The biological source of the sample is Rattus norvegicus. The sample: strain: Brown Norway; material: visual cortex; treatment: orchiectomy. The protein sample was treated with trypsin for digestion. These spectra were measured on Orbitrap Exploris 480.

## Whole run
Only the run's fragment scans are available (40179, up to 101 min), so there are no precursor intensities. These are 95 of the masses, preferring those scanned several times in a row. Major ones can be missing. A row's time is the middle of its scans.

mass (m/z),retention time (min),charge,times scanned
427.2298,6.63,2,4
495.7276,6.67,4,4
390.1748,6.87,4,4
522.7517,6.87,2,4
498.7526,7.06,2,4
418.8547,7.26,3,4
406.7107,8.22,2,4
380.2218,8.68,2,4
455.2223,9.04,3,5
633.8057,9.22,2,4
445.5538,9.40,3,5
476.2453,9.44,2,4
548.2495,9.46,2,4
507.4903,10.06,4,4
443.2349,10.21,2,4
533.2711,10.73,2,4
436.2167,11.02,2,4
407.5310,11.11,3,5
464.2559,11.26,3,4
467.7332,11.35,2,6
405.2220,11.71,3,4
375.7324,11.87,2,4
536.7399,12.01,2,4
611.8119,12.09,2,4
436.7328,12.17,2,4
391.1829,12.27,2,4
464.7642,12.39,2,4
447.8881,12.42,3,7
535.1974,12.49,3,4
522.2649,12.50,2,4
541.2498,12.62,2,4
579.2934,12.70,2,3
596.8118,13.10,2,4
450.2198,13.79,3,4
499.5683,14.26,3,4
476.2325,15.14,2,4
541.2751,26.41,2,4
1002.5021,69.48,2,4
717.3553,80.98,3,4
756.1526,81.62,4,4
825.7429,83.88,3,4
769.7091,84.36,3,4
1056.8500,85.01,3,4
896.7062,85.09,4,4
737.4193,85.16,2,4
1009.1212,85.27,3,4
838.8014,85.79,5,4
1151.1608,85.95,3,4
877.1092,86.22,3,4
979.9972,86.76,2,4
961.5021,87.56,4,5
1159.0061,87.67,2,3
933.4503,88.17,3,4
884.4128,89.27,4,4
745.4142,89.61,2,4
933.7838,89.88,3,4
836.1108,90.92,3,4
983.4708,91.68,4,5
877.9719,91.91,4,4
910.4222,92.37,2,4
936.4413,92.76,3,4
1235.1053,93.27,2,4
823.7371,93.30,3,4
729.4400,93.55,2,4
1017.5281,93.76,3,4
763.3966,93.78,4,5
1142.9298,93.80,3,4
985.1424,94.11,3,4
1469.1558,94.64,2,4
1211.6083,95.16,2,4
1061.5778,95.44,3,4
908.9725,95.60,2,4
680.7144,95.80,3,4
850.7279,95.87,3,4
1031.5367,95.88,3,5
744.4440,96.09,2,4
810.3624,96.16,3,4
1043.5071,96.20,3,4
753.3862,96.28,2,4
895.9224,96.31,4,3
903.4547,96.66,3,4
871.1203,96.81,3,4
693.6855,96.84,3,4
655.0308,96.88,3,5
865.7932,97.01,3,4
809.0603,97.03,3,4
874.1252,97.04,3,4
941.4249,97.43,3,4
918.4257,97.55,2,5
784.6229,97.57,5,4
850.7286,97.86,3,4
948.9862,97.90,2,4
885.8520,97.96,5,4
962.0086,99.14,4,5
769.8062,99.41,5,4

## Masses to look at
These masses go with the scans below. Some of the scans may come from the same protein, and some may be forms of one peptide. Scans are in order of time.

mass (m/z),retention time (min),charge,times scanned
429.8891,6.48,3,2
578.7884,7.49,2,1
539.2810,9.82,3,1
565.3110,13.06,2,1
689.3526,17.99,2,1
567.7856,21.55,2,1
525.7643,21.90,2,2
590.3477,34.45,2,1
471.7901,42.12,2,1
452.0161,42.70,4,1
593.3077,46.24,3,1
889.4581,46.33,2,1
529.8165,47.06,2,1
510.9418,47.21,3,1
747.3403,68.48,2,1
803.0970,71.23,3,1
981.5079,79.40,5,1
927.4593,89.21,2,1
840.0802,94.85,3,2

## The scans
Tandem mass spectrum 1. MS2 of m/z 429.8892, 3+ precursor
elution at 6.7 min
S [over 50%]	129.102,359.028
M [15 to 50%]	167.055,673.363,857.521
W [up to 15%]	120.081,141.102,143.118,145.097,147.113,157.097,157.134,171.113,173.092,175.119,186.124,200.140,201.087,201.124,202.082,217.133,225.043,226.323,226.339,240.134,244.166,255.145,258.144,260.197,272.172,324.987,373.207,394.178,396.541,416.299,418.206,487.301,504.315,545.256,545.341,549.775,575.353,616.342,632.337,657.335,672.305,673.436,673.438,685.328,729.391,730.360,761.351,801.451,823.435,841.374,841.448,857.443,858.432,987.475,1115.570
Top hit: TAKEEAERPEK [0.90]
Source protein: Glucosidase 2 subunit beta (Prkcsh, F7EM53)
Assigned peaks: y1-18 at 129.102, y1 at 147.113, a2 at 145.097, y8 at 987.475, y9 at 1115.570, y7 at 858.432, b2 at 173.092, y6 at 729.391, y2-18 at 258.144, y9-17(2+) at 549.775, y3 at 373.207

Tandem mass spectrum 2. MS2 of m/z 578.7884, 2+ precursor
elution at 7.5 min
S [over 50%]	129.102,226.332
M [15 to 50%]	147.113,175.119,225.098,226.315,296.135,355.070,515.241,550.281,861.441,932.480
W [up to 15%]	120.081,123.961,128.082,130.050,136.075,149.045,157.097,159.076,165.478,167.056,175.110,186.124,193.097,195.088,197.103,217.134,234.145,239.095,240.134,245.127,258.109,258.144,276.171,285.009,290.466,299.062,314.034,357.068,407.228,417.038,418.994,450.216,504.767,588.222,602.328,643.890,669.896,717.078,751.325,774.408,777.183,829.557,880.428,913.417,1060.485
Top hit: SHASTATQTPR [0.99]
Source protein: Centrosomal protein 170B (Cep170b, D4A1G8)
Assigned peaks: b2 at 225.098, y9 at 932.480, y8 at 861.441, y1 at 175.119, b3 at 296.135, y7 at 774.408, a2 at 197.103, y5 at 602.328

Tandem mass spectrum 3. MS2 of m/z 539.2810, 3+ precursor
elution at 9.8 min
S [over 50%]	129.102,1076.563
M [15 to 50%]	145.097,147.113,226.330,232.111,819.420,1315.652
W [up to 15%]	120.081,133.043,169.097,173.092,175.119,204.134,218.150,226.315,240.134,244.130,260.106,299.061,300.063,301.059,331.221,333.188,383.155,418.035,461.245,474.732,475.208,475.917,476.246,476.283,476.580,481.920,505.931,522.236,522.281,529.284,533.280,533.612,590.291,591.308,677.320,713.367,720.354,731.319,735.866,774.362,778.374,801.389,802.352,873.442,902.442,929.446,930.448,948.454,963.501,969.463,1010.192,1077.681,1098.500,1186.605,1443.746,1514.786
Relative to scan 1, the neutral mass is about 328.18 Da heavier. Recurring here: scan 1's b2 and y1. Shifted by that mass: scan 1's y7 to 1186.605 (y10 here), y8 to 1315.652 (y11 here), y9 to 1443.746 (y12 here).
Top hit: TAKEEAERPEKEAK [0.99]
Source protein: Glucosidase 2 subunit beta (Prkcsh, F7EM53)
Assigned peaks: y1-18 at 129.102, y1 at 147.113, a2 at 145.097, y11 at 1315.652, y12 at 1443.746, y2 at 218.150, b2 at 173.092, y10 at 1186.605, precursor-18(3+) 13C at 533.612, y12(3+) at 481.920, precursor-18(3+) at 533.280, y9(2+) at 529.284, y13 at 1514.786, y12-18(2+) at 713.367
Probably co-isolated: C(+57.02)VVEDKNSK, 2+, precursor 539.76. Ions: b2 at 260.106, y4 at 476.283, y5 at 591.308, y6 at 720.354, y7 at 819.420

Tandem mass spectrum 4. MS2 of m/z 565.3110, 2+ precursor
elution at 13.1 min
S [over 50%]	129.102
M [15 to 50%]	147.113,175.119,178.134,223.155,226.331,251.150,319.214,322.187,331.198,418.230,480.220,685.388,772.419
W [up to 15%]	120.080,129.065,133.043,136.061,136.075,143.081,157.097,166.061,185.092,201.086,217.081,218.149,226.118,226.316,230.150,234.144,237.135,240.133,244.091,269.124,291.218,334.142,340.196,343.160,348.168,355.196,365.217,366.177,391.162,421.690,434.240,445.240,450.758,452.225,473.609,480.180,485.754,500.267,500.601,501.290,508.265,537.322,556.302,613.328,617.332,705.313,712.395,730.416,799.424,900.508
Top hit: AGTKSPAVSPSK [0.90]
Source protein: Beta-adducin (Add2, Q05764)
Assigned peaks: y1-18 at 129.102, y8 at 772.419, y3 at 331.198, y7 at 685.388, y1 at 147.113, y4 at 418.230, b5 at 445.240, b9 at 799.424, b2 at 129.065, y10(2+) at 501.290, precursor-18(2+) at 556.302, y2 at 234.144, internal SPAV at 355.196, b4-18 at 340.196, y9 at 900.508, b7 at 613.328, b8 at 712.395, y9(2+) at 450.758, y5-17 at 500.267

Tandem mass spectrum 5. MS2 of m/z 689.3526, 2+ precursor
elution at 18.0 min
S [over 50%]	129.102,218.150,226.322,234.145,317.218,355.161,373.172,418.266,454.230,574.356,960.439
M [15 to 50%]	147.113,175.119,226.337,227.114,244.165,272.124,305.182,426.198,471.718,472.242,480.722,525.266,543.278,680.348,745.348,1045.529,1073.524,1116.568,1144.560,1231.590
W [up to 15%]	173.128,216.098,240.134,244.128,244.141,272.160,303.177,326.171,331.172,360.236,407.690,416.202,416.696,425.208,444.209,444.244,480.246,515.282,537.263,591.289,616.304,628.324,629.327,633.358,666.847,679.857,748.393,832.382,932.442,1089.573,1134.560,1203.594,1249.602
Top hit: SRSPSTESQLASK [0.99]
Source protein: Beta-adducin (Add2, Q05764)
Assigned peaks: b9 at 960.439, internal SPST at 373.172, y1-18 at 129.102, y4 at 418.266, y2 at 234.145, b11 at 1144.560, y1 at 147.113, y3 at 305.182, precursor-18(2+) at 680.348, b7 at 745.348, internal SPS at 272.124, b10 at 1073.524, a11 at 1116.568, b9(2+) at 480.722, a10 at 1045.529, b9-18(2+) at 471.718, b12 at 1231.590, b2-17 at 227.114, b10(2+) at 537.263, b8 at 832.382, b6 at 616.304, b8(2+) at 416.696, b2 at 244.141, b3 at 331.172, y6 at 633.358, a9 at 932.442, internal SQ at 216.098, y11 at 1134.560, b8-18(2+) at 407.690, a12 at 1203.594, internal LAS at 272.160, a3 at 303.177

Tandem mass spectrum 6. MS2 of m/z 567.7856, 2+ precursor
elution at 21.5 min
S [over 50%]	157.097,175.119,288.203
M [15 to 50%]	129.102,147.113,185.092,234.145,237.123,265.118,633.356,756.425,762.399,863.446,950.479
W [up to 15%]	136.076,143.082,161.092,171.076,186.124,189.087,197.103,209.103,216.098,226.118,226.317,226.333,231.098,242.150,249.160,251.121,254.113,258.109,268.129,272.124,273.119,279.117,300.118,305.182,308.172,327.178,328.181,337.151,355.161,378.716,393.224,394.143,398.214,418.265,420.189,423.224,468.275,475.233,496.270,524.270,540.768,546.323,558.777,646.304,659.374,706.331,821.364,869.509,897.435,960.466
Relative to scan 5, this peptide measures about 243.13 Da lighter. Shared peaks include scan 5's y1, y2, y3, y4 and y6.
Top hit: SPSTESQLASK [0.99]
Source protein: Beta-adducin (Add2, Q05764)
Assigned peaks: a2 at 157.097, y9 at 950.479, y1-18 at 129.102, b2 at 185.092, y8 at 863.446, y6 at 633.356, y1 at 147.113, y2 at 234.145, y7 at 762.399, y10(2+) at 524.270, y3 at 305.182, y4 at 418.265, b3-18 at 254.113, b3 at 272.124, b4-18 at 355.161, y5 at 546.323, y8-18(2+) at 423.224, precursor-18(2+) at 558.777

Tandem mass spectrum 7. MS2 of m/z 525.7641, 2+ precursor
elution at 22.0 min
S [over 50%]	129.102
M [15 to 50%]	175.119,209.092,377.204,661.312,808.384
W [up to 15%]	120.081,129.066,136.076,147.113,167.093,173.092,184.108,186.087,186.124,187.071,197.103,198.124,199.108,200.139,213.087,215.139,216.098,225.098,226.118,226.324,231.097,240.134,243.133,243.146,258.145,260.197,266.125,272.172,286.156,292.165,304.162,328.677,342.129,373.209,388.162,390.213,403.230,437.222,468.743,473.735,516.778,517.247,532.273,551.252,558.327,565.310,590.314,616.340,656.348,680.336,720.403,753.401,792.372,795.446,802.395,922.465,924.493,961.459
Top hit: NKFEEVER [0.99]
Source protein: Glucosidase 2 subunit beta (Prkcsh, F7EM53)
Assigned peaks: y6 at 808.384, y5 at 661.312, y1 at 175.119, b2-17 at 226.118, y4 at 532.273, b2 at 243.146, precursor-17(2+) at 517.247, y3 at 403.230, y7(2+) at 468.743, b3 at 390.213, F immonium at 120.081, y2 at 304.162

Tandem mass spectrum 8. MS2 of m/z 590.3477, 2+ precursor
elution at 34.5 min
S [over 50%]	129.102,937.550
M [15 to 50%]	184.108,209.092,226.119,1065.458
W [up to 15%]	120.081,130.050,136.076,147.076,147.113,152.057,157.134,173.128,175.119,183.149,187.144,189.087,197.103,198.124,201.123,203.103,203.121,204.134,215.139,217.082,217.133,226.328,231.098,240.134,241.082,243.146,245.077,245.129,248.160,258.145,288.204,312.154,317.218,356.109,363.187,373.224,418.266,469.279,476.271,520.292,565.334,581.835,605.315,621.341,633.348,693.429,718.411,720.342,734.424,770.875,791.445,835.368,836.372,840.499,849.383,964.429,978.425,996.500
Top hit: NKPFKFTLGK [0.99]
Source protein: Peptidyl-prolyl cis-trans isomerase FKBP1A (Fkbp1a, Q62658)
Assigned peaks: y1-18 at 129.102, y8 at 937.550, b2-17 at 226.119, y1 at 147.113, y2 at 204.134, internal PFKFTL at 734.424, y8(2+) at 469.279, y5 at 565.334, y6 at 693.429, b2 at 243.146, internal KPF at 373.224, y7 at 840.499, internal PFKFT at 621.341, F immonium at 120.081, y4 at 418.266, precursor-17(2+) at 581.835, internal PFKF at 520.292, y3 at 317.218
Probably co-isolated: ISEEDELDTK, 2+, precursor 589.77. Ions: b2 at 201.123, y2 at 248.160, y3 at 363.187, y4 at 476.271, y5 at 605.315, y6 at 720.342, y7 at 849.383, y8 at 978.425, y9 at 1065.458

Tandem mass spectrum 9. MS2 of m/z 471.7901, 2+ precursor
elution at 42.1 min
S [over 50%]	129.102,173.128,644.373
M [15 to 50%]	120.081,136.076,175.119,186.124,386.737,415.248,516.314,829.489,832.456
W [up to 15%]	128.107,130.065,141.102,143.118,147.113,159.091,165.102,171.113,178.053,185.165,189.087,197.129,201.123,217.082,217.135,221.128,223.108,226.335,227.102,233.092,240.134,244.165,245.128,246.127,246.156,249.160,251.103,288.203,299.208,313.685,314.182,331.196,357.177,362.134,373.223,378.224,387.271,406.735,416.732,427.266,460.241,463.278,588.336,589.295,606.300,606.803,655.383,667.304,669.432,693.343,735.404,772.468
Top hit: LGKQEVIR [0.99]
Source protein: Peptidyl-prolyl cis-trans isomerase FKBP1A (Fkbp1a, Q62658)
Assigned peaks: y5 at 644.373, internal GK at 186.124, y4 at 516.314, y7 at 829.489, y7(2+) at 415.248, y1 at 175.119, y6(2+) at 386.737, y3 at 387.271, y6 at 772.468, y7-17(2+) at 406.735, y2 at 288.203, y6-17(2+) at 378.224, b2 at 171.113, b4 at 427.266, precursor-17(2+) at 463.278, a2 at 143.118, internal GKQ at 314.182, b3 at 299.208, y5-18(2+) at 313.685, internal QEV at 357.177, b6 at 655.383

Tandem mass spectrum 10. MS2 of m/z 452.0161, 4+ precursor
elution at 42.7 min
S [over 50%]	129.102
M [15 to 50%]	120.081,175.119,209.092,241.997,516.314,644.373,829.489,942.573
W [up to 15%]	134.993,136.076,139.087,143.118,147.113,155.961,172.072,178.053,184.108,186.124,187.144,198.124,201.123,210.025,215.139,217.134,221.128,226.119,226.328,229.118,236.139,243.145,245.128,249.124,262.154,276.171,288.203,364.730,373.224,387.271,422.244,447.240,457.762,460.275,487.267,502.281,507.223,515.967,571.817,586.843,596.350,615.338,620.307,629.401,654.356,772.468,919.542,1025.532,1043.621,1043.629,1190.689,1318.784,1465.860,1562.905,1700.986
Compared with scan 8, this peptide measures about 625.35 Da heavier. Shared peaks include scan 8's b2. Shifted by that mass: that scan's y1 to 772.468 (y6 here), y2 to 829.489 (y7 here), y3 to 942.573 (y8 here), y4 to 1043.621 (y9 here), y5 to 1190.689 (y10 here).
Top hit: NKPFKFTLGKQEVIR [0.99]
Source protein: Peptidyl-prolyl cis-trans isomerase FKBP1A (Fkbp1a, Q62658)
Assigned peaks: y7 at 829.489, F immonium at 120.081, y5 at 644.373, y4 at 516.314, y8 at 942.573, y1 at 175.119, y10 at 1190.689, b2-17 at 226.119, y13 at 1562.905, y11 at 1318.784, y3 at 387.271, internal KPF at 373.224, y6 at 772.468, y2 at 288.203, y12 at 1465.860, y9 at 1043.621, b2 at 243.145, y10-18(2+) at 586.843, b4 at 487.267

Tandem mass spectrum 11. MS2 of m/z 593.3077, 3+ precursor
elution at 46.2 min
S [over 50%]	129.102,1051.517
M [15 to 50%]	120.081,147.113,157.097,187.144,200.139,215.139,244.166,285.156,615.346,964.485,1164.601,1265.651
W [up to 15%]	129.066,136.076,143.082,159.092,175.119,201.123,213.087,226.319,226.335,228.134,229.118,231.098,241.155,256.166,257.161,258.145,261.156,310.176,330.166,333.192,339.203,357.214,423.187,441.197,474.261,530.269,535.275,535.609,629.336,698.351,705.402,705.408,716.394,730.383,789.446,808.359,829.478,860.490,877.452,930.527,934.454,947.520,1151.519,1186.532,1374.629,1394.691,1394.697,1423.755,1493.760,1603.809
Top hit: GVQVETISSGDGRTFPK [0.99]
Source protein: Peptidyl-prolyl cis-trans isomerase FKBP1A (Fkbp1a, Q62658)
Assigned peaks: a2 at 129.102, y10 at 1051.517, y2 at 244.166, b3 at 285.156, internal TI-28 at 187.144, b2 at 157.097, y9 at 964.485, y1 at 147.113, F immonium at 120.081, y12 at 1265.651, internal VQ-28 at 200.139, internal TI at 215.139, y11 at 1164.601, y8 at 877.452, y13 at 1394.691, internal ET-18 at 213.087, internal VQ at 228.134, internal VE at 229.118, internal IS at 201.123, y14 at 1493.760, internal VET at 330.166, internal ET at 231.098, y6 at 705.402, y15-18 at 1603.809, a3 at 257.161

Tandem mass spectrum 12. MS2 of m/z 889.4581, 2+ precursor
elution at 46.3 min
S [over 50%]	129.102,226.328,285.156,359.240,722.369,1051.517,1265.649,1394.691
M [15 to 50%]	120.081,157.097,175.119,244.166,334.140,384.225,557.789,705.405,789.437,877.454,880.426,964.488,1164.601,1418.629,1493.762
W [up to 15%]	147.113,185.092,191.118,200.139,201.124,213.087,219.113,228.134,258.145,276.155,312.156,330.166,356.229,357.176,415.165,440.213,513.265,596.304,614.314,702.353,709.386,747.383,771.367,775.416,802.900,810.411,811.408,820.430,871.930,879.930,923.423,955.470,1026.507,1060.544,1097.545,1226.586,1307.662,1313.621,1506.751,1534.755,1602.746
The same neutral mass as scan 11, at another charge and at about the same time. Recurring here: scan 11's y6, y8, y9, y10, y11, y12, y13 and y14.
Top hit: GVQVETISSGDGRTFPK [0.99]
Source protein: Peptidyl-prolyl cis-trans isomerase FKBP1A (Fkbp1a, Q62658)
Assigned peaks: b3 at 285.156, y10 at 1051.517, y13 at 1394.691, y12 at 1265.649, a2 at 129.102, y2 at 244.166, y11 at 1164.601, y6 at 705.405, y9 at 964.488, y14 at 1493.762, b2 at 157.097, b4 at 384.225, y8 at 877.454, F immonium at 120.081, y1 at 147.113, b15 at 1534.755, internal VQ at 228.134, b6-18 at 596.304, y15-17(2+) at 802.900, b7-18 at 709.386, internal QVE at 357.176, y15(2+) at 811.408, a15 at 1506.751, b6 at 614.314, internal VQ-28 at 200.139, b5 at 513.265, internal VET-18 at 312.156, y7 at 820.430, internal IS at 201.124, internal VET at 330.166, y14(2+) at 747.383, a4 at 356.229

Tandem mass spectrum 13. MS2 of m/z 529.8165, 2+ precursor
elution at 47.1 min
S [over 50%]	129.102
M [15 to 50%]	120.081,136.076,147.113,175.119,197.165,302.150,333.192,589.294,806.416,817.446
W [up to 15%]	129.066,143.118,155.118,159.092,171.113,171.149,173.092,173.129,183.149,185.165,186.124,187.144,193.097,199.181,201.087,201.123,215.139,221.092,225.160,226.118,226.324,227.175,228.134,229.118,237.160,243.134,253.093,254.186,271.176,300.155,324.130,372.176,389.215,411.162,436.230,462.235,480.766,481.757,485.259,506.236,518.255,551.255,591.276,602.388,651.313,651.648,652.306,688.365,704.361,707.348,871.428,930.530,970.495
Top hit: KILIEEWK [0.99]
Source protein: Glucosidase 2 subunit beta (Prkcsh, F7EM53)
Assigned peaks: y1-18 at 129.102, y6 at 817.446, y1 at 147.113, y2 at 333.192, y7 at 930.530, y5 at 704.361, W immonium at 159.092, y4 at 591.276, y3 at 462.235, b2-17 at 225.160

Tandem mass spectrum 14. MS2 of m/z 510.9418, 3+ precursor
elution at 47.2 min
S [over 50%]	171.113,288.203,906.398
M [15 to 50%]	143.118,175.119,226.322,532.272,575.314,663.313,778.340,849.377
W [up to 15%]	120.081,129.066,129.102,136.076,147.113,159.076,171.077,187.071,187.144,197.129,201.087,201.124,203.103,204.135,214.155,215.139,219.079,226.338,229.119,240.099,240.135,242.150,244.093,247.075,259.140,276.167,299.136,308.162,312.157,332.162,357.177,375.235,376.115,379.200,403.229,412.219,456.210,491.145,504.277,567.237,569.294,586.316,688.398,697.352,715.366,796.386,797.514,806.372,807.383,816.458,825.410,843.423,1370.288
Top hit: EKESLQQLAEVTR [0.99]
Source protein: Glucosidase 2 subunit beta (Prkcsh, F7EM53)
Assigned peaks: y5 at 575.314, y1 at 175.119, y4 at 504.277, y6 at 688.398, y3 at 375.235, b2-18 at 240.135, y7 at 816.458, b5-18 at 569.294, b4-18 at 456.210, b6-18 at 697.352, y2-17 at 259.140, b7-18 at 825.410, b6 at 715.366, b7 at 843.423, y2 at 276.167

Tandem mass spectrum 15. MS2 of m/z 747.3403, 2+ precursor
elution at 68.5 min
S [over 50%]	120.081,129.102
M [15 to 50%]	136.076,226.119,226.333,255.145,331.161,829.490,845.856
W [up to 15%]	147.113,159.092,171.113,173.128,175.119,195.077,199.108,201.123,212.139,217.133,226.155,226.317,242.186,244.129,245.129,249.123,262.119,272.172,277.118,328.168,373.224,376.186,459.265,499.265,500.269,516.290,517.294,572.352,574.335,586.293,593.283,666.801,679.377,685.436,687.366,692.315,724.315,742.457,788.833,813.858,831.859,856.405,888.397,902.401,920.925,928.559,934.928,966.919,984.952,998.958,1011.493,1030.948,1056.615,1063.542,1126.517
Top hit: FGYDSNMYVLER [0.90]
Source protein: Centrosomal protein 170B (Cep170b, D4A1G8)
Assigned peaks: F immonium at 120.081, Y immonium at 136.076, y1 at 175.119, y8 at 1011.493, y9 at 1126.517, y5 at 679.377

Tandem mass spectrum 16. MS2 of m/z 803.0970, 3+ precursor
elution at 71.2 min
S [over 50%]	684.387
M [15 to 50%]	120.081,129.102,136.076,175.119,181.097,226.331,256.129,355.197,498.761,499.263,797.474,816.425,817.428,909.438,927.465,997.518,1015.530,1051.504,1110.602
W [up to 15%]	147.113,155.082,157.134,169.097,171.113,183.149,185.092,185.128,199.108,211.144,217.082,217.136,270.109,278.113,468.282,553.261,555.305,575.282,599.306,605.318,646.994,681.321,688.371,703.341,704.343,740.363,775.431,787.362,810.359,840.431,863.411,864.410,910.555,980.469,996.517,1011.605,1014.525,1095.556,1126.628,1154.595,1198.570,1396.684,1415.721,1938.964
Top hit: ARPAAQSSASPASVDTLLPAMPLR [0.90]
Source protein: Centrosomal protein 170B (Cep170b, D4A1G8)
Assigned peaks: y6 at 684.387, y20-18(2+) at 997.518, b10 at 927.465, y7 at 797.474, y1 at 175.119, internal PASV at 355.197, internal ASP at 256.129, y10 at 1126.628, b16-18(2+) at 740.363, b12 at 1095.556, b9 at 840.431, y10-17(2+) at 555.305, y9 at 1011.605, y15-18(2+) at 775.431, b15 at 1396.684, y8 at 910.555
Probably co-isolated: YGGMFAAVEGAYENK, 2+, precursor 803.86. Ions: y1 at 147.113, b3 at 278.113, y4 at 553.261, y6 at 681.321, y7 at 810.359, y8 at 909.438, y9 at 980.469, y10 at 1051.504, y11 at 1198.570

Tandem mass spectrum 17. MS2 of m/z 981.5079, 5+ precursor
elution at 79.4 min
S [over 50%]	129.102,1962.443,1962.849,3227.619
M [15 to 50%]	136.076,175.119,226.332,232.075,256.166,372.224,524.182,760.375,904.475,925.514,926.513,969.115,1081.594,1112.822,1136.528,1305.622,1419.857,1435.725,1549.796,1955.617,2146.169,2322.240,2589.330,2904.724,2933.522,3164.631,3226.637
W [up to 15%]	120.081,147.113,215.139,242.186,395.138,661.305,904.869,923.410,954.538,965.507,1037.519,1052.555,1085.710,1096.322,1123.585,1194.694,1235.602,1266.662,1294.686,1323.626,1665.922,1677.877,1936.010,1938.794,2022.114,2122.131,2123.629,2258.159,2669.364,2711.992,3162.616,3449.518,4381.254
Top hit: unassigned

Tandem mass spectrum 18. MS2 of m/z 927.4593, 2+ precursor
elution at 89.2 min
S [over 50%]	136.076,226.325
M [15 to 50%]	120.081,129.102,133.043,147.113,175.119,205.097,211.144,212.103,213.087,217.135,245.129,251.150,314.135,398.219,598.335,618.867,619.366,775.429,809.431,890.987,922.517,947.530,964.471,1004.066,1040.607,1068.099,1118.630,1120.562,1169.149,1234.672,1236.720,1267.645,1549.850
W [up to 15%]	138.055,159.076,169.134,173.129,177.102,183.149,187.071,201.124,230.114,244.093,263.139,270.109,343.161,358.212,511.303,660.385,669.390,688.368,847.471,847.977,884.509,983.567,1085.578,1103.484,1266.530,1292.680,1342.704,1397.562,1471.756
Top hit: MIDQVFGVFESPELSR [0.90]
Source protein: Centrosomal protein 170B (Cep170b, D4A1G8)
Assigned peaks: F immonium at 120.081, y11 at 1267.645, y10 at 1120.562, y1 at 175.119, y8 at 964.471, a2 at 217.135, b2 at 245.129, y6 at 688.368, y3-17 at 358.212

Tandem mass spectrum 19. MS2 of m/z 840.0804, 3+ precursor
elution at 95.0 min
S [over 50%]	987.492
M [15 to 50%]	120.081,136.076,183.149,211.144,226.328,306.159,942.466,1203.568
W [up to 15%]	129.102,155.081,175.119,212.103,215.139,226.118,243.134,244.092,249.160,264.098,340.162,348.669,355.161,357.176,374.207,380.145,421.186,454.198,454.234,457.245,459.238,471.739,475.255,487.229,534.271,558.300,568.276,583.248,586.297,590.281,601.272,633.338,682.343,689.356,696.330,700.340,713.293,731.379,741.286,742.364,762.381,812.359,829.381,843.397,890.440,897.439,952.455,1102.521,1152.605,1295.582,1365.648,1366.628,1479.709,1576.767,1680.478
Top hit: IENPNQFVPLYTDPQEVLDMR [0.99]
Source protein: Beta-adducin (Add2, Q05764)
Assigned peaks: y8 at 987.492, y2 at 306.159, Y immonium at 136.076, internal PL-28 at 183.149, internal PL at 211.144, F immonium at 120.081, y10 at 1203.568, b8 at 942.466, y9 at 1102.521, y11 at 1366.628, y6 at 762.381, internal PNQ at 340.162, internal PLYTD at 590.281, y5 at 633.338, y13 at 1576.767, b7 at 843.397, b6 at 696.330, internal PNQFV at 586.297, internal PNQF at 487.229, y7 at 890.440, b2 at 243.134, y4 at 534.271, internal PQ at 226.118, y1 at 175.119, b3 at 357.176, internal PQE at 355.161, internal PLY at 374.207, internal NP at 212.103, a2 at 215.139, y3 at 421.186, internal PQEVLD at 682.343, internal YTD at 380.145, b10 at 1152.605, b4 at 454.234, b5 at 568.276, y12 at 1479.709, internal PLYT at 475.255, internal EN at 244.092

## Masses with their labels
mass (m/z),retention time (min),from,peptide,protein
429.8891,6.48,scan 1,TAKEEAERPEK,Prkcsh
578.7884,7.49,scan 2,SHASTATQTPR,Cep170b
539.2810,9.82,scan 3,TAKEEAERPEKEAK,Prkcsh
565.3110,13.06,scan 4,AGTKSPAVSPSK,Add2
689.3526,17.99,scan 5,SRSPSTESQLASK,Add2
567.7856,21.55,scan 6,SPSTESQLASK,Add2
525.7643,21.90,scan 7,NKFEEVER,Prkcsh
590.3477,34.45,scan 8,NKPFKFTLGK,Fkbp1a
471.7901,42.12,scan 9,LGKQEVIR,Fkbp1a
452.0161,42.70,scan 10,NKPFKFTLGKQEVIR,Fkbp1a
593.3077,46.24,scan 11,GVQVETISSGDGRTFPK,Fkbp1a
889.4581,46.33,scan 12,GVQVETISSGDGRTFPK,Fkbp1a
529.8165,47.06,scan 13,KILIEEWK,Prkcsh
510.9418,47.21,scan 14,EKESLQQLAEVTR,Prkcsh
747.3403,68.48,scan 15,FGYDSNMYVLER,Cep170b
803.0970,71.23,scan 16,ARPAAQSSASPASVDTLLPAMPLR,Cep170b
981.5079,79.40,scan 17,not assigned,-
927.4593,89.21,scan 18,MIDQVFGVFESPELSR,Cep170b
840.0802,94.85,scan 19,IENPNQFVPLYTDPQEVLDMR,Add2

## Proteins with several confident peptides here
- Scans 1, 3, 7, 13 and 14: 5 peptides of Glucosidase 2 subunit beta (Prkcsh, F7EM53). These scans cover residues 122-134, 141-148, 177-190 and 372-379 of its 525 residues.
- Scans 2, 15, 16 and 18: 4 peptides of Centrosomal protein 170B (Cep170b, D4A1G8). These scans cover residues 89-100, 585-600, 1264-1274 and 1525-1548 of its 1575 residues.
- Scans 4, 5, 6 and 19: 4 peptides of Beta-adducin (Add2, Q05764). These scans cover residues 479-499, 528-540 and 610-621 of its 725 residues.
- Scans 8, 9, 10, 11 and 12: 4 peptides of Peptidyl-prolyl cis-trans isomerase FKBP1A (Fkbp1a, Q62658). These scans cover residues 2-18 and 44-58 of its 108 residues.